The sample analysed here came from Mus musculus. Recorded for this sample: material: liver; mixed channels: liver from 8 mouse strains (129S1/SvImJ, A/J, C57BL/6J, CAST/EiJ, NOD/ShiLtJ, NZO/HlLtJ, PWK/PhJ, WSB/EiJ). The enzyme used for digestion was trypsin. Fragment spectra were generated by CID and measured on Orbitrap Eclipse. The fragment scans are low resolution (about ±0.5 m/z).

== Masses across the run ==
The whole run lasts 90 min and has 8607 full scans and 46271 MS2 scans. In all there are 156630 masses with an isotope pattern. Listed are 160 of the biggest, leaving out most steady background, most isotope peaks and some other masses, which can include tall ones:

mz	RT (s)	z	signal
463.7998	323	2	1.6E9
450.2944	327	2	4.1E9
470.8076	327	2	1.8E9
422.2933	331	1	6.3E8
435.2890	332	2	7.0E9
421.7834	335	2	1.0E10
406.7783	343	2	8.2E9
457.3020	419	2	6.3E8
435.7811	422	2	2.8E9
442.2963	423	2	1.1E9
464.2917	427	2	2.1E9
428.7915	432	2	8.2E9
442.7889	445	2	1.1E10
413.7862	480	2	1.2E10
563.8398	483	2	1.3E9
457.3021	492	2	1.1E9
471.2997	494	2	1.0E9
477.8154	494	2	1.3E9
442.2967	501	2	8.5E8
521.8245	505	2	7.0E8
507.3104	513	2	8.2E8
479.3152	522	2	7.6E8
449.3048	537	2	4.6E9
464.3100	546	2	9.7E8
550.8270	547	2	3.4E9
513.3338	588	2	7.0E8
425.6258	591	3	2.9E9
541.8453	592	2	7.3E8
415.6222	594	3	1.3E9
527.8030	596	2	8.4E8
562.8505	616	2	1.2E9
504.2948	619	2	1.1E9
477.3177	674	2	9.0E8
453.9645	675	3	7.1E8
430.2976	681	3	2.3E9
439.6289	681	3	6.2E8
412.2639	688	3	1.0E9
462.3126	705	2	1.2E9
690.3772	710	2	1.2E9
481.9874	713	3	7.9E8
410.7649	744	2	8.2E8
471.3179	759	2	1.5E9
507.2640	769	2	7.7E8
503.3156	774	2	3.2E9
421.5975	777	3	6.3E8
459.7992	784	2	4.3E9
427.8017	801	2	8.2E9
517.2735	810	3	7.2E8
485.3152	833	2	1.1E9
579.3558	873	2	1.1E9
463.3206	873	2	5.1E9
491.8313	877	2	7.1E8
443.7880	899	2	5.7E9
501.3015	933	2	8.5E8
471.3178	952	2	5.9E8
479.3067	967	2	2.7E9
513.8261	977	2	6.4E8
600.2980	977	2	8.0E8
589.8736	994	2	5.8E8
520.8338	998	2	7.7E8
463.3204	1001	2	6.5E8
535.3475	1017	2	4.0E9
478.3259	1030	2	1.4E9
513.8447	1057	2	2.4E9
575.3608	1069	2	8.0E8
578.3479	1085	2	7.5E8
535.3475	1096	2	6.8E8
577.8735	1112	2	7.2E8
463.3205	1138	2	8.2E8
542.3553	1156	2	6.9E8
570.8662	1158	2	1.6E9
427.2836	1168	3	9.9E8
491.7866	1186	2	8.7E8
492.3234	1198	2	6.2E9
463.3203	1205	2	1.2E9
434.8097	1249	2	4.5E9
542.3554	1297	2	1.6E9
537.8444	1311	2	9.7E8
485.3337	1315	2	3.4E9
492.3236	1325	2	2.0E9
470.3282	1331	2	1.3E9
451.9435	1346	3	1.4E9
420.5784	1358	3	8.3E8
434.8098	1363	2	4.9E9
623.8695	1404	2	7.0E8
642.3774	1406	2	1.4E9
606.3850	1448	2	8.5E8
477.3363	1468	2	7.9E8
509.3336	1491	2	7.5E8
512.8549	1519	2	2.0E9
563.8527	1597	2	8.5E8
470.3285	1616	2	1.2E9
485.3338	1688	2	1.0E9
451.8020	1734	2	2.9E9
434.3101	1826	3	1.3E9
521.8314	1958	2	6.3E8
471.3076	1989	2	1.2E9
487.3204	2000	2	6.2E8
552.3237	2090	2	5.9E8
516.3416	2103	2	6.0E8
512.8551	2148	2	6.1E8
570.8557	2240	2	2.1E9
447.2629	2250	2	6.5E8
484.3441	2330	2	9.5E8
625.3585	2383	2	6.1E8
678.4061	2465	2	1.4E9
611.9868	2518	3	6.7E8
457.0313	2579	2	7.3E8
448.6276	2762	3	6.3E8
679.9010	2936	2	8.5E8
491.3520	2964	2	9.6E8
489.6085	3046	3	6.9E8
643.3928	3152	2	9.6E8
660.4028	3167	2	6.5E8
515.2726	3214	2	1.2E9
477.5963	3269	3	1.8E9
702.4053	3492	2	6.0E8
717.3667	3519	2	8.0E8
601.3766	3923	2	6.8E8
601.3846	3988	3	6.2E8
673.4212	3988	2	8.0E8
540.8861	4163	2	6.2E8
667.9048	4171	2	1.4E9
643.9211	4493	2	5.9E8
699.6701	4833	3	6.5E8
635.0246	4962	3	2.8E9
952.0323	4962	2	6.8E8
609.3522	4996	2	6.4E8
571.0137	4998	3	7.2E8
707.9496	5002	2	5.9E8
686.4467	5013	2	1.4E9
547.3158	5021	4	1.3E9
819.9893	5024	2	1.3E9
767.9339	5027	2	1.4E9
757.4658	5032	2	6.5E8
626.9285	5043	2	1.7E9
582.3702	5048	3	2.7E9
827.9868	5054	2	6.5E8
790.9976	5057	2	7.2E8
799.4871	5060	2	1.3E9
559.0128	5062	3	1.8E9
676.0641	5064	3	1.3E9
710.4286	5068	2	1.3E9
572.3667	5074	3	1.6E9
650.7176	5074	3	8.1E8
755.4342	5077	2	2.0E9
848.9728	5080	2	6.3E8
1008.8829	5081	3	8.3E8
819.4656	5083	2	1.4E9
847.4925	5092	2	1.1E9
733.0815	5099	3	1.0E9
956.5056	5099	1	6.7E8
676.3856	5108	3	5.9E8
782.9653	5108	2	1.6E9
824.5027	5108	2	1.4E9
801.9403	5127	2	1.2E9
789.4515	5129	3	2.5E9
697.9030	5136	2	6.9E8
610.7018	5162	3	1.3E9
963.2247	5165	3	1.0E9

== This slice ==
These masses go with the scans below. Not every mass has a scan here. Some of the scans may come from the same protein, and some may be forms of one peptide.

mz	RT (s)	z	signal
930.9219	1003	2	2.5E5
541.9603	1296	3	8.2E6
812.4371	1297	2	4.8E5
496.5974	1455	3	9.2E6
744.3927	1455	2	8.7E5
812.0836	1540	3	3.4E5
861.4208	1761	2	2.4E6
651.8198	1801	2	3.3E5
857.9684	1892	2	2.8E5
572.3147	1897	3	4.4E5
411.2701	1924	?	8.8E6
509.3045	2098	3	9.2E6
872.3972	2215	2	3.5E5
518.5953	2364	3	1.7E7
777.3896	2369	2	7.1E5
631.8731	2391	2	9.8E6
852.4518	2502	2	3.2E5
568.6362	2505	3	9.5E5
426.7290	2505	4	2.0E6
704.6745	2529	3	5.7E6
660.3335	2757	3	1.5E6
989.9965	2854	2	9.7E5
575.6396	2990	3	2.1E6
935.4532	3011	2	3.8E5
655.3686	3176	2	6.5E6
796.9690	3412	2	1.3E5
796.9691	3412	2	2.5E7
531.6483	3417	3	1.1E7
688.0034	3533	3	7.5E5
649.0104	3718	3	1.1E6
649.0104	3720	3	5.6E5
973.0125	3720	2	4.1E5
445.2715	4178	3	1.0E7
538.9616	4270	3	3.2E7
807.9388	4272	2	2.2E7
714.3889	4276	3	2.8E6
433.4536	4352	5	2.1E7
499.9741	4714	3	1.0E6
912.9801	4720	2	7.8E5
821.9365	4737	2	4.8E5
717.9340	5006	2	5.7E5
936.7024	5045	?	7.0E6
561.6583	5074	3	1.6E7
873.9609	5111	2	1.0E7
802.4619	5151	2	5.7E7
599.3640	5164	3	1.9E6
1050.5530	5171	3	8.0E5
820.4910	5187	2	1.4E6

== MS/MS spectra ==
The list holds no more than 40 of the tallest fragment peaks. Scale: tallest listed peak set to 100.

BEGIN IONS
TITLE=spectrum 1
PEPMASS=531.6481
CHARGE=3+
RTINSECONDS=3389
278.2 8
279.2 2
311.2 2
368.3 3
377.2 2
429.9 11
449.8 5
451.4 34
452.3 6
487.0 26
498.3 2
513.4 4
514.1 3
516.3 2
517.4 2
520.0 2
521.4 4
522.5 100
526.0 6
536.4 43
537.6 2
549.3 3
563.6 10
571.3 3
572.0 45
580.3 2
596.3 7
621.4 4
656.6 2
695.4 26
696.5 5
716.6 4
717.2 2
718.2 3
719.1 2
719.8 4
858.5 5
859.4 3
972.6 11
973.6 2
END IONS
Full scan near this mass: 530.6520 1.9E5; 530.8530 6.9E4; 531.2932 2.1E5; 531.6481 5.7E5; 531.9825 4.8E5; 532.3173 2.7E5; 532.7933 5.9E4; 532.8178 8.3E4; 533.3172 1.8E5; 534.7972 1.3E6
Fragment annotation:
mz,ion
451.4,y1
522.5,y2
621.4,y3
311.2,y3++
368.3,y4++
449.8,y5++
596.3,b2
695.4,b3
858.5,b4
429.9,b4++
972.6,b5
487.0,b5++
536.4,b6++
572.0,b7++
452.3,y1 iso1
696.5,b3 iso1
859.4,b4 iso1
973.6,b5 iso1
Leading candidate: [TMTpro]-QYVYNVAK[TMTpro]
ID confidence: almost certain

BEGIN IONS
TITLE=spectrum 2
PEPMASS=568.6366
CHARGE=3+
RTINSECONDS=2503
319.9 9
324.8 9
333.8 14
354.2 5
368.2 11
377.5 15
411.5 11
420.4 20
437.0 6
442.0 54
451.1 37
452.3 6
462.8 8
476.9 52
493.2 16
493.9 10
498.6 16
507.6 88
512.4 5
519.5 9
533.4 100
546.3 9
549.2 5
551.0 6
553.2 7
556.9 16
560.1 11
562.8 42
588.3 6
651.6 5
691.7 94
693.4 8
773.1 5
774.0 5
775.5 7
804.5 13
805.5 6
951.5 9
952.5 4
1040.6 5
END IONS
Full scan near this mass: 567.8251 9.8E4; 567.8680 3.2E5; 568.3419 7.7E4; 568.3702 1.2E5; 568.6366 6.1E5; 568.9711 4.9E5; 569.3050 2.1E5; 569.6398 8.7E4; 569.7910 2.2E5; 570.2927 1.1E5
Fragment annotation:
mz,ion
804.5,y8
951.5,y9
588.3,y11++
333.8,b3++
377.5,b4++
451.1,b5++
507.6,b6++
498.6,b6-H2O++
442.0,b1 or b5-H2O++
562.8,p-H2O+++
805.5,y8 iso1
952.5,y9 iso1
Leading candidate: [TMTpro]-HSHSFLPFSGGAR
ID confidence: almost certain

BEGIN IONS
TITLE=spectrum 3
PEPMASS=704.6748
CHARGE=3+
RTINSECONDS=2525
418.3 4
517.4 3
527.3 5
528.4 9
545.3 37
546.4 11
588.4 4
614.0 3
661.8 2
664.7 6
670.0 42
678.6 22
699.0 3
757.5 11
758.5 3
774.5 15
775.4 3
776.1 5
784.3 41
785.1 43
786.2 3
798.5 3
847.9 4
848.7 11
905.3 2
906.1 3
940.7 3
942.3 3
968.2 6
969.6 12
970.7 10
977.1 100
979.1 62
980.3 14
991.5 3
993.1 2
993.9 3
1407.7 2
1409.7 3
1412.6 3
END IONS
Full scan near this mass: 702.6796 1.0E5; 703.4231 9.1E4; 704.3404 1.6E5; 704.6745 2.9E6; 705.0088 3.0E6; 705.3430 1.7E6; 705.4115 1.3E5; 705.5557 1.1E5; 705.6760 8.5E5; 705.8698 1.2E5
Fragment annotation:
mz,ion
545.3,y5
670.0,y12++
798.5,y15++
847.9,y16++
418.3,b1
517.4,b2
588.4,b3
774.5,b5
784.3,b12++
848.7,b13++
969.6,b16++
527.3,y5-H2O
528.4,y5-NH3
757.5,b5-NH3
699.0,p-H2O+++
546.4,y5 iso1
758.5,b5-NH3 iso1
Leading candidate: [TMTpro]-LVAGEMGQNEPDQGGQR + a sodium ion in place of a proton (+21.982 Da) (site open)
ID confidence: about even

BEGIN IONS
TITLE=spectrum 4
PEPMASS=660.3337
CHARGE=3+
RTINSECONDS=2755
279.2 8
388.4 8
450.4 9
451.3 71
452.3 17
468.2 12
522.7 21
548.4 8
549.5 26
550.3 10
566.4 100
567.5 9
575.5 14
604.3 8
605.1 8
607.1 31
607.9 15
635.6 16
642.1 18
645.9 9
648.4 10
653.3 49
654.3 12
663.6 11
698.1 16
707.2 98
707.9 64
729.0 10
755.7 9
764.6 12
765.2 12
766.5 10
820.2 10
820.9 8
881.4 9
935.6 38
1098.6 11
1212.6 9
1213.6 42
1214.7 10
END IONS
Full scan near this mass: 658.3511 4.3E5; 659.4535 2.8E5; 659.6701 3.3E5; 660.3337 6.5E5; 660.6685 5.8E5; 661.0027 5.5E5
Fragment annotation:
mz,ion
451.3,y1
566.4,y2
653.3,y3
766.5,y4
522.7,y6++
604.3,b3
935.6,b6
468.2,b6++
1098.6,b7
1213.6,b8
607.1,b8++
707.2,b10++
765.2,b11++
548.4,y2-H2O
452.3,y1 iso1
567.5,y2 iso1
654.3,y3 iso1
1214.7,b8 iso1
Leading candidate: [TMTpro]-NNAS[Formyl]TDYDLSDK[TMTpro]
ID confidence: about even
Other possibilities: [TMTpro]-NNAST[Formyl]DYDLSDK[TMTpro], about even
The peaks do not settle the modification site.

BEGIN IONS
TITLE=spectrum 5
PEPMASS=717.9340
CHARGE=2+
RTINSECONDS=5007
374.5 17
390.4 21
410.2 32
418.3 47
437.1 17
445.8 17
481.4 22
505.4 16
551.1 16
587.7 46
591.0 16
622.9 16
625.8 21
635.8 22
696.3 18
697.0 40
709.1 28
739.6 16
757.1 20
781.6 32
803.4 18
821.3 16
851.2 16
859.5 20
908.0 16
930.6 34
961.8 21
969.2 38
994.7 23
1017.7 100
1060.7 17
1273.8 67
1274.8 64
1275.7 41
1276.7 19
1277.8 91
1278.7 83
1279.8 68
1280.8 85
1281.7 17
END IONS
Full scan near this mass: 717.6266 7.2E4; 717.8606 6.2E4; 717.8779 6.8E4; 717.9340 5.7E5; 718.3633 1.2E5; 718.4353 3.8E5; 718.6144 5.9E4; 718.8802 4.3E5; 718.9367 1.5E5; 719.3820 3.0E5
Fragment annotation:
mz,ion
859.5,y9
930.6,y10
1017.7,y11
418.3,b1
505.4,b2
1060.7,b9
390.4,a1
709.1,p-H2O++
Leading candidate: [TMTpro]-ISATAAAAVLSR
ID confidence: highly likely

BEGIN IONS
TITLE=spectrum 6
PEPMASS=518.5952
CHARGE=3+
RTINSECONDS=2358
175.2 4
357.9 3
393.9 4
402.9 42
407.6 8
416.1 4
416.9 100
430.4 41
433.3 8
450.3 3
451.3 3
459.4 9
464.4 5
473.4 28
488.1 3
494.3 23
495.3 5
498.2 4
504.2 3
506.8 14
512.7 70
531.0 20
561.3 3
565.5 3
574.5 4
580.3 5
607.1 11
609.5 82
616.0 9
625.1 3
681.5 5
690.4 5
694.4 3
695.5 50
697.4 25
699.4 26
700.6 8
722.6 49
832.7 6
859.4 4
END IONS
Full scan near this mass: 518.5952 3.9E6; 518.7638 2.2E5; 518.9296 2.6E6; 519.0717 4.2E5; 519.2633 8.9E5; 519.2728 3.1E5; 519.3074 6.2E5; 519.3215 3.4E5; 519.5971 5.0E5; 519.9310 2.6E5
Fragment annotation:
mz,ion
175.2,y1
494.3,y4
609.5,y5
722.6,y6
859.4,y7
430.4,y7++
488.1,y8++
561.3,y9++
433.3,b1
580.3,b2
695.5,b3
832.7,b4
416.9,b4++
473.4,b5++
531.0,b6++
574.5,b7++
625.1,b8++
690.4,b9++
464.4,b5-H2O++
565.5,b7-H2O++
616.0,b8-H2O++
681.5,b9-H2O++
512.7,p-H2O+++
495.3,y4 iso1
Leading candidate: [TMTpro]-QFDHLDSTMR
ID confidence: almost certain

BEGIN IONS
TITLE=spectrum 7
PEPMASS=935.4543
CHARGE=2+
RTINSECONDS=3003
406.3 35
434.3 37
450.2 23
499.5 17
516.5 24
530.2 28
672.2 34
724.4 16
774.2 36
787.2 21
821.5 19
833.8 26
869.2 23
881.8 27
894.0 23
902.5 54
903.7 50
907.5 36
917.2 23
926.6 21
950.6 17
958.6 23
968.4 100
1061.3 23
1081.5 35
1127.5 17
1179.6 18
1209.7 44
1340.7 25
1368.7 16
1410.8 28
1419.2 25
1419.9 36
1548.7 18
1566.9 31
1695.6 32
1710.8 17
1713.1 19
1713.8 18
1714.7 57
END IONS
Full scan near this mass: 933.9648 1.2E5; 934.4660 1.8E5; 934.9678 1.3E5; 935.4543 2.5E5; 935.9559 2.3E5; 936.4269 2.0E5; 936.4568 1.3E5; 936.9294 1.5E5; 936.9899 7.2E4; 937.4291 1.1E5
Fragment annotation:
mz,ion
530.2,y4
902.5,y7
434.3,b1
968.4,b5
1081.5,b6
1209.7,b7
1340.7,b8
1566.9,b10
1695.6,b11
1127.5,y9-H2O
950.6,b5-H2O
1548.7,b10-H2O
406.3,a1
926.6,p-H2O++
Leading candidate: [TMTpro]-EQYQDLQMPEER
ID confidence: almost certain

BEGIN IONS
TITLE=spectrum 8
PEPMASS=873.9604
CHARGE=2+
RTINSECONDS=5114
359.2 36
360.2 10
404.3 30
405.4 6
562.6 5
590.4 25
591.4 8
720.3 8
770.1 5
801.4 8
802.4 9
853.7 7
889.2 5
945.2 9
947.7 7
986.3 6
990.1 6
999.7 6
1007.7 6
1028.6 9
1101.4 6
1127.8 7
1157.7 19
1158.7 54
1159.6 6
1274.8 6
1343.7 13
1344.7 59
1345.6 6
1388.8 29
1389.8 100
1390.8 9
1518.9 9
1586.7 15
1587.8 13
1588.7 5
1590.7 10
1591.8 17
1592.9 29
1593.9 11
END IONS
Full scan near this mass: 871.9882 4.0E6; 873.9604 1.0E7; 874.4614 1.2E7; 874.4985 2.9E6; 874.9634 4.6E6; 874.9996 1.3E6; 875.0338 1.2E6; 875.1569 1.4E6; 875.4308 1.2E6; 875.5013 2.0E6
Fragment annotation:
mz,ion
359.2,y3
720.3,y6
1157.7,y10
1343.7,y11
404.3,b1
590.4,b2
801.4,b4
1388.8,b9
562.6,a2
999.7,a6
360.2,y3 iso1
405.4,b1 iso1
591.4,b2 iso1
Leading candidate: [TMTpro]-VWPNPEVFDPSR
ID confidence: highly likely

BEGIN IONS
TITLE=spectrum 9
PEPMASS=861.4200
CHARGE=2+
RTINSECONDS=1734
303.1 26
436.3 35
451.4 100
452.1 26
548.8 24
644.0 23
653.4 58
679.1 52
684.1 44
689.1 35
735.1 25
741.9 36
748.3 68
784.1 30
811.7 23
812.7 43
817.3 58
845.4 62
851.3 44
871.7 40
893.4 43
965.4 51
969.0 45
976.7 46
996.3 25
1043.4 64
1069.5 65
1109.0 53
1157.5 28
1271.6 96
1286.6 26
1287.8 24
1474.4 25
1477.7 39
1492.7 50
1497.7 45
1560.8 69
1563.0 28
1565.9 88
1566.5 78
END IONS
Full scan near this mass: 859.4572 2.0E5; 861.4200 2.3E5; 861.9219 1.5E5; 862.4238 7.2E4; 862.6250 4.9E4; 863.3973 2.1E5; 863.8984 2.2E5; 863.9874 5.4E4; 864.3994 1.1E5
Fragment annotation:
mz,ion
451.4,y1
653.4,y3
784.1,y4
871.7,y5
1043.4,y7
1157.5,y8
1286.6,y9
644.0,y9++
436.3,b1
851.3,b5
1069.5,b7
1271.6,b9
Leading candidate: [TMTpro]-MENGDSMSDK[TMTpro]
ID confidence: almost certain

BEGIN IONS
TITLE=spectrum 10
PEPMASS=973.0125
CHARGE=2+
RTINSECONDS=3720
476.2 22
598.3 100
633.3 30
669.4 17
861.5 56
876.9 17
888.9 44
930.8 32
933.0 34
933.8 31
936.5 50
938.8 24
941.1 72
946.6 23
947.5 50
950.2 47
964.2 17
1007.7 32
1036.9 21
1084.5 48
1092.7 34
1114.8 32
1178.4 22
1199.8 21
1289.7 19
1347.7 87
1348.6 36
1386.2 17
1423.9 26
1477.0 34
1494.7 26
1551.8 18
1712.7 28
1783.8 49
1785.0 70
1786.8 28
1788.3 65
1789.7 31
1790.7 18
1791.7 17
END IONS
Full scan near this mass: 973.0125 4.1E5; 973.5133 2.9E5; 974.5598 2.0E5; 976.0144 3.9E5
Fragment annotation:
mz,ion
598.3,y2
1084.5,y6
633.3,b3
861.5,b5
1347.7,b9
1494.7,b10
1551.8,y10-H2O
476.2,a2
964.2,p-H2O++
1348.6,b9 iso1
Leading candidate: [TMTpro]-AQEIDQT[Formyl]NDFK[TMTpro]
ID confidence: highly likely

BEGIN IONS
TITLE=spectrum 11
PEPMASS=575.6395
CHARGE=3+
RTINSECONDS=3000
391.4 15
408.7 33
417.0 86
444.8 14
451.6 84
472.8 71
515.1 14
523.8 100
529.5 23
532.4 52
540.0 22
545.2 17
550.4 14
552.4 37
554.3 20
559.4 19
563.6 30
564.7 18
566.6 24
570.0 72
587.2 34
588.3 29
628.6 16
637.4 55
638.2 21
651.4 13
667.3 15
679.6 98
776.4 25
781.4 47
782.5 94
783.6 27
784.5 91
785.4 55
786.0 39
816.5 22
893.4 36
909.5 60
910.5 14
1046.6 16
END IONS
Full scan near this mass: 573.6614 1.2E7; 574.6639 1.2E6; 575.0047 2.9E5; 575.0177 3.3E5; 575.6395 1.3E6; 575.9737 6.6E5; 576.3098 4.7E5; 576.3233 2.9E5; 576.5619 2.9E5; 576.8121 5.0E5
Fragment annotation:
mz,ion
451.6,y3
552.4,y4
667.3,y5
781.4,y6
909.5,y7
1046.6,y8
523.8,y8++
532.4,b2
679.6,b3
816.5,b4
472.8,b5++
587.2,b7++
776.4,b10++
651.4,a3
391.4,y6++ or a1
570.0,p-H2O+++
910.5,y7 iso1
Leading candidate: [TMTpro]-NIFHQNDTIYR
ID confidence: almost certain

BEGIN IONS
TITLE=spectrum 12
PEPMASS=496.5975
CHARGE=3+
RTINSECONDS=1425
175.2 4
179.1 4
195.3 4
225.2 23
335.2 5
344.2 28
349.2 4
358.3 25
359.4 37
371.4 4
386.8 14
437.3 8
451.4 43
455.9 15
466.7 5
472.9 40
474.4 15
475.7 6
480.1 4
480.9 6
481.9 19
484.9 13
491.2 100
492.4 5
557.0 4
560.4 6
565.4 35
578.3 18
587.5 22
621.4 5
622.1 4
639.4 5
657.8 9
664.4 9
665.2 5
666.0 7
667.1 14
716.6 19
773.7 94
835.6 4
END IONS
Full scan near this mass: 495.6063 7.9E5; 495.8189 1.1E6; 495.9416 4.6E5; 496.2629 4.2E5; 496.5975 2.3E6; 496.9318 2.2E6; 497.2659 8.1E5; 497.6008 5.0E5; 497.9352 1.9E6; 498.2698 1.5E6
Fragment annotation:
mz,ion
175.2,y1
359.4,y3
474.4,y4
587.5,y5
716.6,y6
773.7,y7
455.9,y8++
578.3,b3
358.3,b4++
386.8,b5++
451.4,b6++
565.4,b8++
622.1,b9++
560.4,b3-H2O
Leading candidate: [TMTpro]-ADSHGELDLAR
ID confidence: almost certain

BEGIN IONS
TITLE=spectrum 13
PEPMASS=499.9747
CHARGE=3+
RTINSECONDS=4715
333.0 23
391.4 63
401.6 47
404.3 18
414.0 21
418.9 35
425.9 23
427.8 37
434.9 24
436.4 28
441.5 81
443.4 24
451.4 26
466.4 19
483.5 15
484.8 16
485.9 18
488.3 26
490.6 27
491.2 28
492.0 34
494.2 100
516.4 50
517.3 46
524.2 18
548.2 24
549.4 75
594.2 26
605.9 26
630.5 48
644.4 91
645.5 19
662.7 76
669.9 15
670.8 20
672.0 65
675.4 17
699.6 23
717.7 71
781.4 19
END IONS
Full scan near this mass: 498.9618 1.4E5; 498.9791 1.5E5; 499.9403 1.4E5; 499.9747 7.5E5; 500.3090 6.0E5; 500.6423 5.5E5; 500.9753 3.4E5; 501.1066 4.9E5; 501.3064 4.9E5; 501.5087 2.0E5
Fragment annotation:
mz,ion
401.6,y3
516.4,y4
644.4,y5
781.4,y6
391.4,y6++
434.9,y7++
491.2,y8++
548.2,y9++
404.3,b1
630.5,b3
717.7,b4
427.8,b5++
492.0,b6++
549.4,b7++
605.9,b8++
662.7,b9++
699.6,b4-H2O
494.2,p-H2O+++
645.5,y5 iso1
Leading candidate: [TMTpro]-VLLSHQDLLR
ID confidence: almost certain

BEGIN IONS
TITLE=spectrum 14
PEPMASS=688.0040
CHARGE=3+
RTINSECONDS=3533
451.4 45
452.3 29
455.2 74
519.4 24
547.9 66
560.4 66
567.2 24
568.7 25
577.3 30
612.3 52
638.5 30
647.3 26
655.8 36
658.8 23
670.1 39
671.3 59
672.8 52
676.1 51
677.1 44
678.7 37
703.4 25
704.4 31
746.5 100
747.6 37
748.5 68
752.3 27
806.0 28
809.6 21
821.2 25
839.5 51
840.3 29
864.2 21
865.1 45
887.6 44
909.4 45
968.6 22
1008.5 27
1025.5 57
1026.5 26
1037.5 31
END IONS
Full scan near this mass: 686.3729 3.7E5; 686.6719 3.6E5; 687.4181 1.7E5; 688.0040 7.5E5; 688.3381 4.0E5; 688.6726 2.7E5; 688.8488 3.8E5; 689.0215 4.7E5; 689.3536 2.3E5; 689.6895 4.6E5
Fragment annotation:
mz,ion
567.2,y4
638.5,y5
752.3,y6
839.5,y7
968.6,y8
1025.5,y9
577.3,y10++
658.8,y11++
560.4,b3
746.5,b4
909.4,b5
1037.5,b6
519.4,b6++
547.9,b7++
612.3,b8++
655.8,b9++
748.5,b11++
806.0,b12++
887.6,b13++
1008.5,y9-NH3
747.6,b4 iso1
840.3,y7 iso1
1026.5,y9 iso1
Leading candidate: [TMTpro]-GVVWYQGESNADYNR
ID confidence: almost certain

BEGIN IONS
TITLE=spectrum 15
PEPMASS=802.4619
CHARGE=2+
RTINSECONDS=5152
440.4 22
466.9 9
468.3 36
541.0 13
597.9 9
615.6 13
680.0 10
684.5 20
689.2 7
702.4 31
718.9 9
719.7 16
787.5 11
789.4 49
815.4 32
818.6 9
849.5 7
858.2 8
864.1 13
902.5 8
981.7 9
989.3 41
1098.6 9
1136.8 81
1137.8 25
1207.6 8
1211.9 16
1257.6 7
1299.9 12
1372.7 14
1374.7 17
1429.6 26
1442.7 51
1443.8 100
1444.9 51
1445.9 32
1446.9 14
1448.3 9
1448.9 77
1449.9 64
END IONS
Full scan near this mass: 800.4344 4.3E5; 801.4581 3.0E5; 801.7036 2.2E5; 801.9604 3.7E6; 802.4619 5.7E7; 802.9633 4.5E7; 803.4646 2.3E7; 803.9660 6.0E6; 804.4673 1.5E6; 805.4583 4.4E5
Fragment annotation:
mz,ion
789.4,y7
902.5,y8
989.3,y9
1136.8,y10
468.3,b1
702.4,b3
815.4,b4
1098.6,b7
1211.9,b8
1429.6,b10
684.5,b3-H2O
981.7,b6-H2O
440.4,a1
787.5,a4
1137.8,y10 iso1
Leading candidate: [TMTpro]-YFSLPSVIFAR
ID confidence: almost certain

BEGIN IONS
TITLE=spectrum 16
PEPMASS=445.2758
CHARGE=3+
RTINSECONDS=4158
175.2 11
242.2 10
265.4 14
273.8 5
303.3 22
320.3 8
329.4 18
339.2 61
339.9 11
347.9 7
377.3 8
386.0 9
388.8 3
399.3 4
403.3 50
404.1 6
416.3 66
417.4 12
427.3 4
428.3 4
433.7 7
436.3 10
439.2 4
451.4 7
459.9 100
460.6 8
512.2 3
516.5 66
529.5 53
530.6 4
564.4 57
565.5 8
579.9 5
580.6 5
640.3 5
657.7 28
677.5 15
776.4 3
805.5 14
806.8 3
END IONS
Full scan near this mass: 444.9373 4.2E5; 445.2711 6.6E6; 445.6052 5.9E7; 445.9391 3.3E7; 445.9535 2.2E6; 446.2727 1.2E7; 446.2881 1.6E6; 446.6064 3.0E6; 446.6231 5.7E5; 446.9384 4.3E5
Fragment annotation:
mz,ion
175.2,y1
303.3,y2
416.3,y3
529.5,y4
265.4,y4++
329.4,y5++
386.0,y6++
564.4,b3
677.5,b4
339.2,b4++
805.5,b5
403.3,b5++
459.9,b6++
516.5,b7++
580.6,b8++
399.3,y3-NH3
417.4,y3 iso1
530.6,y4 iso1
565.5,b3 iso1
Leading candidate: [TMTpro]-STALQLIQR
ID confidence: almost certain

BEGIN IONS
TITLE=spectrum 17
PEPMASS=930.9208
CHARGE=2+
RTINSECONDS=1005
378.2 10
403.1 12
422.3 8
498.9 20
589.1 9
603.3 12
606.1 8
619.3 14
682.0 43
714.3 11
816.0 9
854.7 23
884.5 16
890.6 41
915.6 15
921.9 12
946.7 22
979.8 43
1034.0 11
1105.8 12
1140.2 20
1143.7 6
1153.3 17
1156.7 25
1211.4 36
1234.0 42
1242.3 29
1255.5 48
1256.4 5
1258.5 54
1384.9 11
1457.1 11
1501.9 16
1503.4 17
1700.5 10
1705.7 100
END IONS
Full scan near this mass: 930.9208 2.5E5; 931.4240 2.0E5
Fragment annotation:
mz,ion
603.3,y5
1255.5,y10
884.5,b5
1143.7,b7
1258.5,b8
619.3,y10-H2O++
378.2,a1
921.9,p-H2O++
1256.4,y10 iso1
Leading candidate: [TMTpro]-TAEDYC[Carbamidomethyl]VDENGQR
ID confidence: almost certain

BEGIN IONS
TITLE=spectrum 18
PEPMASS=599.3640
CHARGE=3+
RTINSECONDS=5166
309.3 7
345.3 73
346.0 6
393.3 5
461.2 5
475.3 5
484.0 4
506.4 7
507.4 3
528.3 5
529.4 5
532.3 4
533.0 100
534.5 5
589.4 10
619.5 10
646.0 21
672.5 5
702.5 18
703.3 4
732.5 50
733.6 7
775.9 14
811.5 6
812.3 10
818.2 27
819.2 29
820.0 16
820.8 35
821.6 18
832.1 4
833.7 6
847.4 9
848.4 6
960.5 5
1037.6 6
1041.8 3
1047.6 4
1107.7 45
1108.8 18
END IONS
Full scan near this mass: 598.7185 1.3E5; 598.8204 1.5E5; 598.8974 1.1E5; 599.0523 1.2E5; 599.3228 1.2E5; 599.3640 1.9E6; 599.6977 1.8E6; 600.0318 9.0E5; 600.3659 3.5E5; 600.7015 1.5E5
Fragment annotation:
mz,ion
393.3,y3
506.4,y4
619.5,y5
732.5,y6
847.4,y7
960.5,y8
1107.7,y9
345.3,b3++
475.3,b5++
533.0,b6++
589.4,b7++
646.0,b8++
702.5,b9++
775.9,b10++
811.5,b11++
672.5,b3-NH3
1047.6,b6-NH3
733.6,y6 iso1
848.4,y7 iso1
1108.8,y9 iso1
Leading candidate: [TMTpro]-RLDFLDILLFAR
ID confidence: almost certain

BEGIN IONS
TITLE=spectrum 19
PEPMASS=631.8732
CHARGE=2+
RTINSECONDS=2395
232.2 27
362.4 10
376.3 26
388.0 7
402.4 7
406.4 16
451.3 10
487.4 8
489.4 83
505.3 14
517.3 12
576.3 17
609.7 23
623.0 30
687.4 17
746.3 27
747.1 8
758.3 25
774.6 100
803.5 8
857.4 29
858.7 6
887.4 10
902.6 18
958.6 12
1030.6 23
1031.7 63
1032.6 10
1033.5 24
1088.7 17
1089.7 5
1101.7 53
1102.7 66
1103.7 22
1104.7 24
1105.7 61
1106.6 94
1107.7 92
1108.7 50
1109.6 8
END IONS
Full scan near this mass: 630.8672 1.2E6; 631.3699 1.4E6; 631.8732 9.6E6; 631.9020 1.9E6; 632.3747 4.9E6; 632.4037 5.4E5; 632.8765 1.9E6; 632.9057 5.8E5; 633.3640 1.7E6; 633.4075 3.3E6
Fragment annotation:
mz,ion
232.2,y2
517.3,y5
687.4,y7
758.3,y8
857.4,y9
406.4,b1
505.3,b2
576.3,b3
746.3,b5
803.5,b6
902.6,b7
1031.7,b8
1088.7,b9
487.4,b2-H2O
623.0,p-H2O++
1032.6,b8 iso1
1089.7,b9 iso1
Leading candidate: [TMTpro]-TVAGIGVEGR
ID confidence: almost certain

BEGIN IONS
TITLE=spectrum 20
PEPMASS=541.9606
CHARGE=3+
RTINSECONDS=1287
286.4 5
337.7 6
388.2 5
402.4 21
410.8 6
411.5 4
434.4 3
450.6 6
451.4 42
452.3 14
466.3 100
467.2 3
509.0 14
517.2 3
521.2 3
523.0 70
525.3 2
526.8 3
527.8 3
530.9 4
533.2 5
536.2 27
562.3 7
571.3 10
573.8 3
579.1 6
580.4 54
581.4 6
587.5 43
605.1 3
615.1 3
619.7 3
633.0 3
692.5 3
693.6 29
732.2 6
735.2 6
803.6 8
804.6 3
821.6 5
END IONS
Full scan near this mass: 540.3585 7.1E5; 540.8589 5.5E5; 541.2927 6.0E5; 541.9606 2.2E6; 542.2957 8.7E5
Fragment annotation:
mz,ion
451.4,y1
580.4,y2
693.6,y3
821.6,y4
411.5,y4++
571.3,b2
402.4,b4++
466.3,b5++
523.0,b6++
587.5,b7++
536.2,p-H2O+++
452.3,y1 iso1
581.4,y2 iso1
Leading candidate: [TMTpro]-EHCEQLEK[TMTpro]
ID confidence: almost certain

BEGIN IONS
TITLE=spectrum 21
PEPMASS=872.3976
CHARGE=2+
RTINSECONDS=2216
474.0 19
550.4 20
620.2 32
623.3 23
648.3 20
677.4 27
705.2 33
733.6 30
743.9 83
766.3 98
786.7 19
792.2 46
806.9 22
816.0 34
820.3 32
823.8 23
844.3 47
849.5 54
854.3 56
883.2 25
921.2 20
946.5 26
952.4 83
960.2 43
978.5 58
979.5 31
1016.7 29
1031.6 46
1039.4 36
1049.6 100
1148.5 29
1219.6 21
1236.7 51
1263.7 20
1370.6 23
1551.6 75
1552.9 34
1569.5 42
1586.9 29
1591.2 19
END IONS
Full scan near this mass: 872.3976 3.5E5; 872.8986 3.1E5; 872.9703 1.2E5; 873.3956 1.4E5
Fragment annotation:
mz,ion
766.3,y7
952.4,y9
677.4,b3
792.2,b4
921.2,b5
978.5,b6
1569.5,b12
1551.6,b12-H2O
979.5,b6 iso1
Leading candidate: [TMTpro]-NEEDEGHSNS[Dehydrated]SPR
ID confidence: less likely
Other possibilities: [TMTpro]-NEEDEGHSNSS[Dehydrated]PR, less likely; [TMTpro]-NEEDEGHS[Dehydrated]NSSPR, less likely
The peaks do not settle the modification site.

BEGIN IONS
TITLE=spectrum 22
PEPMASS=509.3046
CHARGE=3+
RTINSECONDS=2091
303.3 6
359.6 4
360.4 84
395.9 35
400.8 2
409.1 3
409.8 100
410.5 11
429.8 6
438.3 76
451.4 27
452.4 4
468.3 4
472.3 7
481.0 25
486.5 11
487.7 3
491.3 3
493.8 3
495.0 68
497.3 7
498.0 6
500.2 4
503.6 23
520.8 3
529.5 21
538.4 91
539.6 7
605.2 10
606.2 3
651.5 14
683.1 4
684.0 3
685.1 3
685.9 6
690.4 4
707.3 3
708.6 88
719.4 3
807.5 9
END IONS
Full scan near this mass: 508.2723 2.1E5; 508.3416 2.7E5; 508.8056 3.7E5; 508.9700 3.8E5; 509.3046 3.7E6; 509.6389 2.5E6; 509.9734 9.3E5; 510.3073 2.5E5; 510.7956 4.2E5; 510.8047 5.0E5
Fragment annotation:
mz,ion
451.4,y1
538.4,y2
651.5,y3
708.6,y4
807.5,y5
468.3,b1
605.2,b2
303.3,b2++
719.4,b3
360.4,b3++
409.8,b4++
438.3,b5++
495.0,b6++
690.4,y4-H2O
529.5,b7-H2O++
503.6,p-H2O+++
539.6,y2 iso1
606.2,b2 iso1
Leading candidate: [TMTpro]-YHNVGLSK[TMTpro]
ID confidence: almost certain

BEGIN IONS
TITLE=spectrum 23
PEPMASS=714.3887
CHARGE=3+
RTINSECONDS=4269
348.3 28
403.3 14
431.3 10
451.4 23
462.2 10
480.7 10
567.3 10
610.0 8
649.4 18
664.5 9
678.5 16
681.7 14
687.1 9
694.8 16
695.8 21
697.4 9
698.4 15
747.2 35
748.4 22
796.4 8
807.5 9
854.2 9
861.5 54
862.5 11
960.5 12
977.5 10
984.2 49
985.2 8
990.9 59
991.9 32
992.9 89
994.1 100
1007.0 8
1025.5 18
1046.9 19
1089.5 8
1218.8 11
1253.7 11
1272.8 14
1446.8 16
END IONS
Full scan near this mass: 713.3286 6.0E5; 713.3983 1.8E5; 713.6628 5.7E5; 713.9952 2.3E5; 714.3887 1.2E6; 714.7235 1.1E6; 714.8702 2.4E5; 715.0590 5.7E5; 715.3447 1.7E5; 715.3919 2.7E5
Fragment annotation:
mz,ion
348.3,y6++
462.2,y8++
697.4,y12++
747.2,y13++
649.4,b3
960.5,b6
1089.5,b7
1218.8,b8
610.0,b8++
1446.8,b10
984.2,b15++
678.5,y6-NH3
807.5,y7-NH3
861.5,b5 or y15++
Leading candidate: [TMTpro]-DNDVLVEEVEPAPVRR
ID confidence: almost certain

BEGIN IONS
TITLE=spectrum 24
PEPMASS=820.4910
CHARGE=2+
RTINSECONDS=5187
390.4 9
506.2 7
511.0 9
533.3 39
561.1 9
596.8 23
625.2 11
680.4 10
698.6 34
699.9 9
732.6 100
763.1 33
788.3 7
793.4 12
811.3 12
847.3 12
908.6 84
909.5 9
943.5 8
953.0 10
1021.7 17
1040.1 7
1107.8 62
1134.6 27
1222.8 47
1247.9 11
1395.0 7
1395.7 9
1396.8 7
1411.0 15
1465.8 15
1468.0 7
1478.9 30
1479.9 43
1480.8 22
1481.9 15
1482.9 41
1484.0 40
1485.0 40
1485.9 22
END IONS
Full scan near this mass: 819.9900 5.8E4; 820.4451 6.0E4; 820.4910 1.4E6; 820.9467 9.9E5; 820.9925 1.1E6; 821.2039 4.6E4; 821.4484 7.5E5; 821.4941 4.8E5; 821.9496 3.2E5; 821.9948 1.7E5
Compared with scan 18, the neutral mass is about 156.10 Da lighter. Recurring here: scan 18's y4, y6, y7 and y9.
Fragment annotation:
mz,ion
506.2,y4
732.6,y6
847.3,y7
1107.8,y9
1222.8,y10
533.3,b2
680.4,b3
793.4,b4
908.6,b5
1021.7,b6
1134.6,b7
1247.9,b8
1395.0,b9
1465.8,b10
943.5,y8-NH3
390.4,a1
811.3,p-H2O++
909.5,b5 iso1
Leading candidate: [TMTpro]-LDFLDILLFAR
ID confidence: almost certain

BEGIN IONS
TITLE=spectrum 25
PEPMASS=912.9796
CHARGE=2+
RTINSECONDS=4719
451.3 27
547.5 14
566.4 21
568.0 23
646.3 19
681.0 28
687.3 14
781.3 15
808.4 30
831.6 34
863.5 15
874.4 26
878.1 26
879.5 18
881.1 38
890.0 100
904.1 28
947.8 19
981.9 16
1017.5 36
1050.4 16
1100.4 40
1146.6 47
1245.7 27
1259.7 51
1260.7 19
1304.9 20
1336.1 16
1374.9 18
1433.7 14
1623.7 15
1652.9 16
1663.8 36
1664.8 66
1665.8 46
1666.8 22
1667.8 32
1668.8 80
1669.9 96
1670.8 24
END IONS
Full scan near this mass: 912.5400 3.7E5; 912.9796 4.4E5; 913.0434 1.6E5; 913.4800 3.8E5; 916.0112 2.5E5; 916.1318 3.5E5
Fragment annotation:
mz,ion
451.3,y1
566.4,y2
808.4,y4
1433.7,y9
831.6,b4
1017.5,b6
1146.6,b7
1259.7,b8
904.1,p-H2O++
1260.7,b8 iso1
Leading candidate: [TMTpro]-SEFYADEIS[Formyl]K[TMTpro]
ID confidence: highly likely

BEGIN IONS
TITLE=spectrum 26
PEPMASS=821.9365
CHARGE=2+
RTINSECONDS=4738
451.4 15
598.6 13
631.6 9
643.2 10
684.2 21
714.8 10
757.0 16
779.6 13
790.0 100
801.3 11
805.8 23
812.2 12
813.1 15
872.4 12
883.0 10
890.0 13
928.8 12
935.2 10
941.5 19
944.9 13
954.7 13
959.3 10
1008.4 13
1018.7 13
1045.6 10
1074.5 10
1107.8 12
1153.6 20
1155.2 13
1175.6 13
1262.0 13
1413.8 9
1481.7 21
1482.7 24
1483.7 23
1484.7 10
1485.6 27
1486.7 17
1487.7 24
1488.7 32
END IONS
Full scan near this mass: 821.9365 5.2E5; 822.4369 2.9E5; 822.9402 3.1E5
Fragment annotation:
mz,ion
451.4,y1
598.6,y2
959.3,y5
1074.5,y6
1175.6,y7
684.2,b3
1045.6,b6
941.5,y5-H2O
813.1,p-H2O++
Leading candidate: [TMTpro]-YTDT[Formyl]MTFK[TMTpro]
ID confidence: more likely than not
Other possibilities: [TMTpro]-YTDTMT[Formyl]FK[TMTpro], less likely
The peaks do not settle the modification site.

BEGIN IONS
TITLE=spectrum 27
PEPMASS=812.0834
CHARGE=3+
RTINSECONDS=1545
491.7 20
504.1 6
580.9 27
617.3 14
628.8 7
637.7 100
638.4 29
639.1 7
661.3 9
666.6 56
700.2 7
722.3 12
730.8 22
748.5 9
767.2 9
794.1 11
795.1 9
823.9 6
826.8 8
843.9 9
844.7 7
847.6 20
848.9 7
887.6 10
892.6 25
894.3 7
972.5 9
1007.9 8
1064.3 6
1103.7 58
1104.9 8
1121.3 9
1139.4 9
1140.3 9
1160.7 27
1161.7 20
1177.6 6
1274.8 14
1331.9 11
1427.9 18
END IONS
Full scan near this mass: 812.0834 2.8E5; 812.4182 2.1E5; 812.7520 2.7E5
Fragment annotation:
mz,ion
637.7,y3
1177.6,y9
1274.8,y10
1331.9,y11
666.6,y11++
730.8,y12++
843.9,y15++
887.6,y16++
972.5,y18++
661.3,b4
748.5,b5
847.6,b6
1103.7,b9
580.9,b10++
1427.9,b13
892.6,y6-H2O
1160.7,b10 or y9-NH3
Leading candidate: [TMTpro]-GEP[Oxidation]GSVGAQGPP[Oxidation]GPSGEEGK[TMTpro]
ID confidence: more likely than not

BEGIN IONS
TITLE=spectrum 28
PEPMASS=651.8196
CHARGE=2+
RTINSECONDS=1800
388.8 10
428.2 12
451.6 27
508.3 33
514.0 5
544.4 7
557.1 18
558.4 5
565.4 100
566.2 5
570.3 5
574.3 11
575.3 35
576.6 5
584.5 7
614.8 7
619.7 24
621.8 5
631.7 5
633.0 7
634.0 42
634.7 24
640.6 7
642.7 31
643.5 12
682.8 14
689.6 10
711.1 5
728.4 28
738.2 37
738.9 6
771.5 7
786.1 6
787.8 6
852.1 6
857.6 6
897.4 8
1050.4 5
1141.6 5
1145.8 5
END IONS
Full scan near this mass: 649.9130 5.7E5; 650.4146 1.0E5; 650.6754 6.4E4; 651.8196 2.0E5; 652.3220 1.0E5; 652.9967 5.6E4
Fragment annotation:
mz,ion
451.6,y1
565.4,y2
728.4,y3
857.6,y4
508.3,y6++
575.3,b5
738.2,b6
897.4,y5-NH3
428.2,b4-H2O
558.4,b5-NH3
642.7,p-H2O++
566.2,y2 iso1
Leading candidate: [Acetyl]-MNTGEYNK[TMTpro]
ID confidence: almost certain

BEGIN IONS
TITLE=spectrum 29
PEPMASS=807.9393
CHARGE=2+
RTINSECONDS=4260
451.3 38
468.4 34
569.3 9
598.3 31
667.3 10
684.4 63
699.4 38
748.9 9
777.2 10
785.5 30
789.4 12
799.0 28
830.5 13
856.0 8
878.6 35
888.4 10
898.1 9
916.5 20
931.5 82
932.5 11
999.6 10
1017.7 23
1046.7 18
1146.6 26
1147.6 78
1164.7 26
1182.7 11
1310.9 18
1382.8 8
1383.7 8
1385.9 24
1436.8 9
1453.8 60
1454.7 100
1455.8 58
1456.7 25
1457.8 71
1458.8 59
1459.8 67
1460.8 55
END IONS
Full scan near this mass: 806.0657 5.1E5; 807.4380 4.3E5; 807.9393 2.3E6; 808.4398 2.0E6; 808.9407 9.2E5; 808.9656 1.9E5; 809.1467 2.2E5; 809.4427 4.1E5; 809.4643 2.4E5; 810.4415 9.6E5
Fragment annotation:
mz,ion
451.3,y1
598.3,y2
699.4,y3
830.5,y4
931.5,y5
1046.7,y6
1147.6,y7
468.4,b1
569.3,b2
684.4,b3
785.5,b4
916.5,b5
1017.7,b6
1164.7,b7
999.6,b6-H2O
1146.6,b7-H2O
888.4,a5
799.0,p-H2O++
932.5,y5 iso1
Leading candidate: [TMTpro]-YTDTMTFK[TMTpro]
ID confidence: almost certain

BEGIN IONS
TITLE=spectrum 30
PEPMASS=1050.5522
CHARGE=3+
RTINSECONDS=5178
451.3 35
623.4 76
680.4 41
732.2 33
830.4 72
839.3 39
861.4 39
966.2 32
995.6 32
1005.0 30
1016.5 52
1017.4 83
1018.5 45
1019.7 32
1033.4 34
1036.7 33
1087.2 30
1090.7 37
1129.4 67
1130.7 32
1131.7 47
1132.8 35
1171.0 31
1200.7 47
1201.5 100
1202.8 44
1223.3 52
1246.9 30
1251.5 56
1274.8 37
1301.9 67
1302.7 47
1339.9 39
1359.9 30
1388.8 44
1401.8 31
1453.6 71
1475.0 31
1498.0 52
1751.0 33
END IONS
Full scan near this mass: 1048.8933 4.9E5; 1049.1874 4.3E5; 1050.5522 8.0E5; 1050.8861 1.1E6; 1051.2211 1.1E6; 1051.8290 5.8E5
Fragment annotation:
mz,ion
1016.5,y8
1129.4,y9
1301.9,y11
839.3,y14++
830.4,b5
1200.7,y10 or b19++
Leading candidate: [TMTpro]-NLAQVSTNLLDFEVTALHT[Formyl]VFEEAR
ID confidence: less likely

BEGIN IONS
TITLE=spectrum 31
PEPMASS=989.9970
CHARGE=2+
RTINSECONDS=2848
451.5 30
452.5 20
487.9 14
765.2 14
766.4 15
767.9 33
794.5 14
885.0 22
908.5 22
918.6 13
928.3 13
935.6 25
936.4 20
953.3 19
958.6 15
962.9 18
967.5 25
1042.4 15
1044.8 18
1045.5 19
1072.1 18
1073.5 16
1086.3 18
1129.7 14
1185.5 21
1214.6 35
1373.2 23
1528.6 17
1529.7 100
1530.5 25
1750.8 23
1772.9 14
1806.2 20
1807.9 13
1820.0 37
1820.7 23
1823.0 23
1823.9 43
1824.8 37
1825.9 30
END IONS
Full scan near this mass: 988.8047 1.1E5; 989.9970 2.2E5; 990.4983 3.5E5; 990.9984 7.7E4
Fragment annotation:
mz,ion
451.5,y1
766.4,y4
1044.8,y6
935.6,b6
1528.6,b11
918.6,b6-NH3
Leading candidate: [TMTpro]-NNAS[Formyl]TDYDLSDK[TMTpro]
ID confidence: less likely
Other possibilities: [TMTpro]-NNAST[Formyl]DYDLSDK[TMTpro], less likely; [TMTpro]-NNASTDYDLS[Formyl]DK[TMTpro], less likely
The peaks do not settle the modification site.

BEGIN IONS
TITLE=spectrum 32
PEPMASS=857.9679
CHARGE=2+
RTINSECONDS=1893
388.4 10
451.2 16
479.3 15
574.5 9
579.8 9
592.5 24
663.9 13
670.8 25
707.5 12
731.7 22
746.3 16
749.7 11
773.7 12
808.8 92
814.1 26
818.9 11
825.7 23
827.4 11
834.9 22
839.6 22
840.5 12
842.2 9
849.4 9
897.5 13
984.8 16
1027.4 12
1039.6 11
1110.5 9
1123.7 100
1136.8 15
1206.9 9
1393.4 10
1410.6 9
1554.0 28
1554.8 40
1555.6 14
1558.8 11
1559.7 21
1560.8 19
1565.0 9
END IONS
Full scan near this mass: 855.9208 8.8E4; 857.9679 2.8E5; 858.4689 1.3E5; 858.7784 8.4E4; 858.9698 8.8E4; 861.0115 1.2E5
Fragment annotation:
mz,ion
897.5,y5
1123.7,y7
479.3,b2
592.5,b3
574.5,b3-H2O
451.2,y1 or a2
Leading candidate: [TMTpro]-SSLPEC[Carbamidomethyl]SAQK[TMTpro]
ID confidence: almost certain

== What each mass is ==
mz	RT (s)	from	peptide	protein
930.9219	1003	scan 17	[TMTpro]-TAEDYC[Carbamidomethyl]VDENGQR	Acsl4
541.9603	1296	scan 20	[TMTpro]-EHCEQLEK[TMTpro]	Uqcrh
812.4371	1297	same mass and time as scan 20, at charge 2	[TMTpro]-EHCEQLEK[TMTpro]	Uqcrh
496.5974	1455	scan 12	[TMTpro]-ADSHGELDLAR	Acot1 (or a close relative)
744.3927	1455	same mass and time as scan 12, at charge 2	[TMTpro]-ADSHGELDLAR	Acot1 (or a close relative)
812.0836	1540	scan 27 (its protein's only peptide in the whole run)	[TMTpro]-GEP[Oxidation]GSVGAQGPP[Oxidation]GPSGEEGK[TMTpro] (uncertain)	Col1a2, if the peptide is right (rests on one peptide)
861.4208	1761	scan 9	[TMTpro]-MENGDSMSDK[TMTpro]	Cyp4a10
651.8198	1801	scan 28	[Acetyl]-MNTGEYNK[TMTpro]	Clec4g
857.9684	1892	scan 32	[TMTpro]-SSLPEC[Carbamidomethyl]SAQK[TMTpro]	Acin1
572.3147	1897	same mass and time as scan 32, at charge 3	[TMTpro]-SSLPEC[Carbamidomethyl]SAQK[TMTpro]	Acin1
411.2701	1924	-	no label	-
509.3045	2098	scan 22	[TMTpro]-YHNVGLSK[TMTpro]	Hnrnpd
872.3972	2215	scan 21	[TMTpro]-NEEDEGHSNS[Dehydrated]SPR (only a guess)	Hnrnpd, if the peptide is right
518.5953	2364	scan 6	[TMTpro]-QFDHLDSTMR	Ftcd
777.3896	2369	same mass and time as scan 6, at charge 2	[TMTpro]-QFDHLDSTMR	Ftcd
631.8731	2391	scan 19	[TMTpro]-TVAGIGVEGR	Abcb11
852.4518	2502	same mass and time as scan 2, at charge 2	[TMTpro]-HSHSFLPFSGGAR	Cyp4a10 (or a close relative)
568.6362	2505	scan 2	[TMTpro]-HSHSFLPFSGGAR	Cyp4a10 (or a close relative)
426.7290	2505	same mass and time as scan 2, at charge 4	[TMTpro]-HSHSFLPFSGGAR	Cyp4a10 (or a close relative)
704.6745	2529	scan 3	[TMTpro]-LVAGEMGQNEPDQGGQR and a sodium ion in place of a proton (+21.982 Da), position not fixed by the fragments (only a guess)	Hsd17b10, if the peptide is right
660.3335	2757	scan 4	[TMTpro]-NNAS[Formyl]TDYDLSDK[TMTpro] (site uncertain)	Rpl3
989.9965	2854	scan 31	[TMTpro]-NNAS[Formyl]TDYDLSDK[TMTpro] (only a guess)	Rpl3, if the peptide is right
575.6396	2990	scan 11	[TMTpro]-NIFHQNDTIYR	a variant or close relative of Cyp4a10
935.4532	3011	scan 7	[TMTpro]-EQYQDLQMPEER	Pkp2
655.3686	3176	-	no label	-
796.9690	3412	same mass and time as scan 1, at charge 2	[TMTpro]-QYVYNVAK[TMTpro]	Ivd
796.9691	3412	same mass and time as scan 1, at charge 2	[TMTpro]-QYVYNVAK[TMTpro]	Ivd
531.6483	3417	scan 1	[TMTpro]-QYVYNVAK[TMTpro]	Ivd
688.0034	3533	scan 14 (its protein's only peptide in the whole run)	[TMTpro]-GVVWYQGESNADYNR	Siae (rests on one peptide)
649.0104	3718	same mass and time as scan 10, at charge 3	[TMTpro]-AQEIDQT[Formyl]NDFK[TMTpro]	Ivd
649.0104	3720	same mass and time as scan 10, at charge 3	[TMTpro]-AQEIDQT[Formyl]NDFK[TMTpro]	Ivd
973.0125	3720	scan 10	[TMTpro]-AQEIDQT[Formyl]NDFK[TMTpro]	Ivd
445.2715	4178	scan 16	[TMTpro]-STALQLIQR	Abcb11
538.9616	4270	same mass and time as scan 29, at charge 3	[TMTpro]-YTDTMTFK[TMTpro]	Ugt1a9
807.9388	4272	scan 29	[TMTpro]-YTDTMTFK[TMTpro]	Ugt1a9
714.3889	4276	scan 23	[TMTpro]-DNDVLVEEVEPAPVRR	Abcb11
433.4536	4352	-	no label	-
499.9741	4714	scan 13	[TMTpro]-VLLSHQDLLR	Clec4g
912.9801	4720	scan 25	[TMTpro]-SEFYADEIS[Formyl]K[TMTpro]	Acot1 (or a close relative)
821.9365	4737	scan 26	[TMTpro]-YTDT[Formyl]MTFK[TMTpro] (site uncertain)	Ugt1a9
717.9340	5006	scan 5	[TMTpro]-ISATAAAAVLSR	Gatad2a
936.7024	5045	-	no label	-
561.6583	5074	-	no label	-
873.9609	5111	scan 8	[TMTpro]-VWPNPEVFDPSR	Cyp4a10 (or a close relative)
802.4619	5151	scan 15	[TMTpro]-YFSLPSVIFAR	Ugt1a9
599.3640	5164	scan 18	[TMTpro]-RLDFLDILLFAR	Cyp4a10 (or a close relative)
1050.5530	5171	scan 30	[TMTpro]-NLAQVSTNLLDFEVTALHT[Formyl]VFEEAR (only a guess)	Ftcd, if the peptide is right
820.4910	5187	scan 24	[TMTpro]-LDFLDILLFAR	Cyp4a10 (or a close relative)

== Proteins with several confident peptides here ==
- Scans 1 and 10: 2 peptides of Isovaleryl-CoA dehydrogenase, mitochondrial (Ivd, Q9JHI5). These scans cover residues 66-76 and 339-346 of its 424 residues.
- Scans 2, 8, 9, 11, 18 and 24: 6 peptides of Cytochrome P450 4A10 (Cyp4a10, O88833) or of its close relatives.
- Scans 12 and 25: 2 peptides of Acyl-coenzyme A thioesterase 1 (Acot1, O55137). These scans cover residues 54-64 and 329-338 of its 419 residues. Each could also come from a close relative.
- Scans 13 and 28: 2 peptides of C-type lectin domain family 4 member G (Clec4g, Q8BNX1). These scans cover residues 1-8 and 62-71 of its 294 residues.
- Scans 15, 26 and 29: 2 peptides of UDP-glucuronosyltransferase 1A9 (Ugt1a9, Q62452). These scans cover residues 158-168 and 195-202 of its 528 residues.
- Scans 16, 19 and 23: 3 peptides of Bile salt export pump (Abcb11, Q9QY30). These scans cover residues 462-470, 728-743 and 949-958 of its 1321 residues.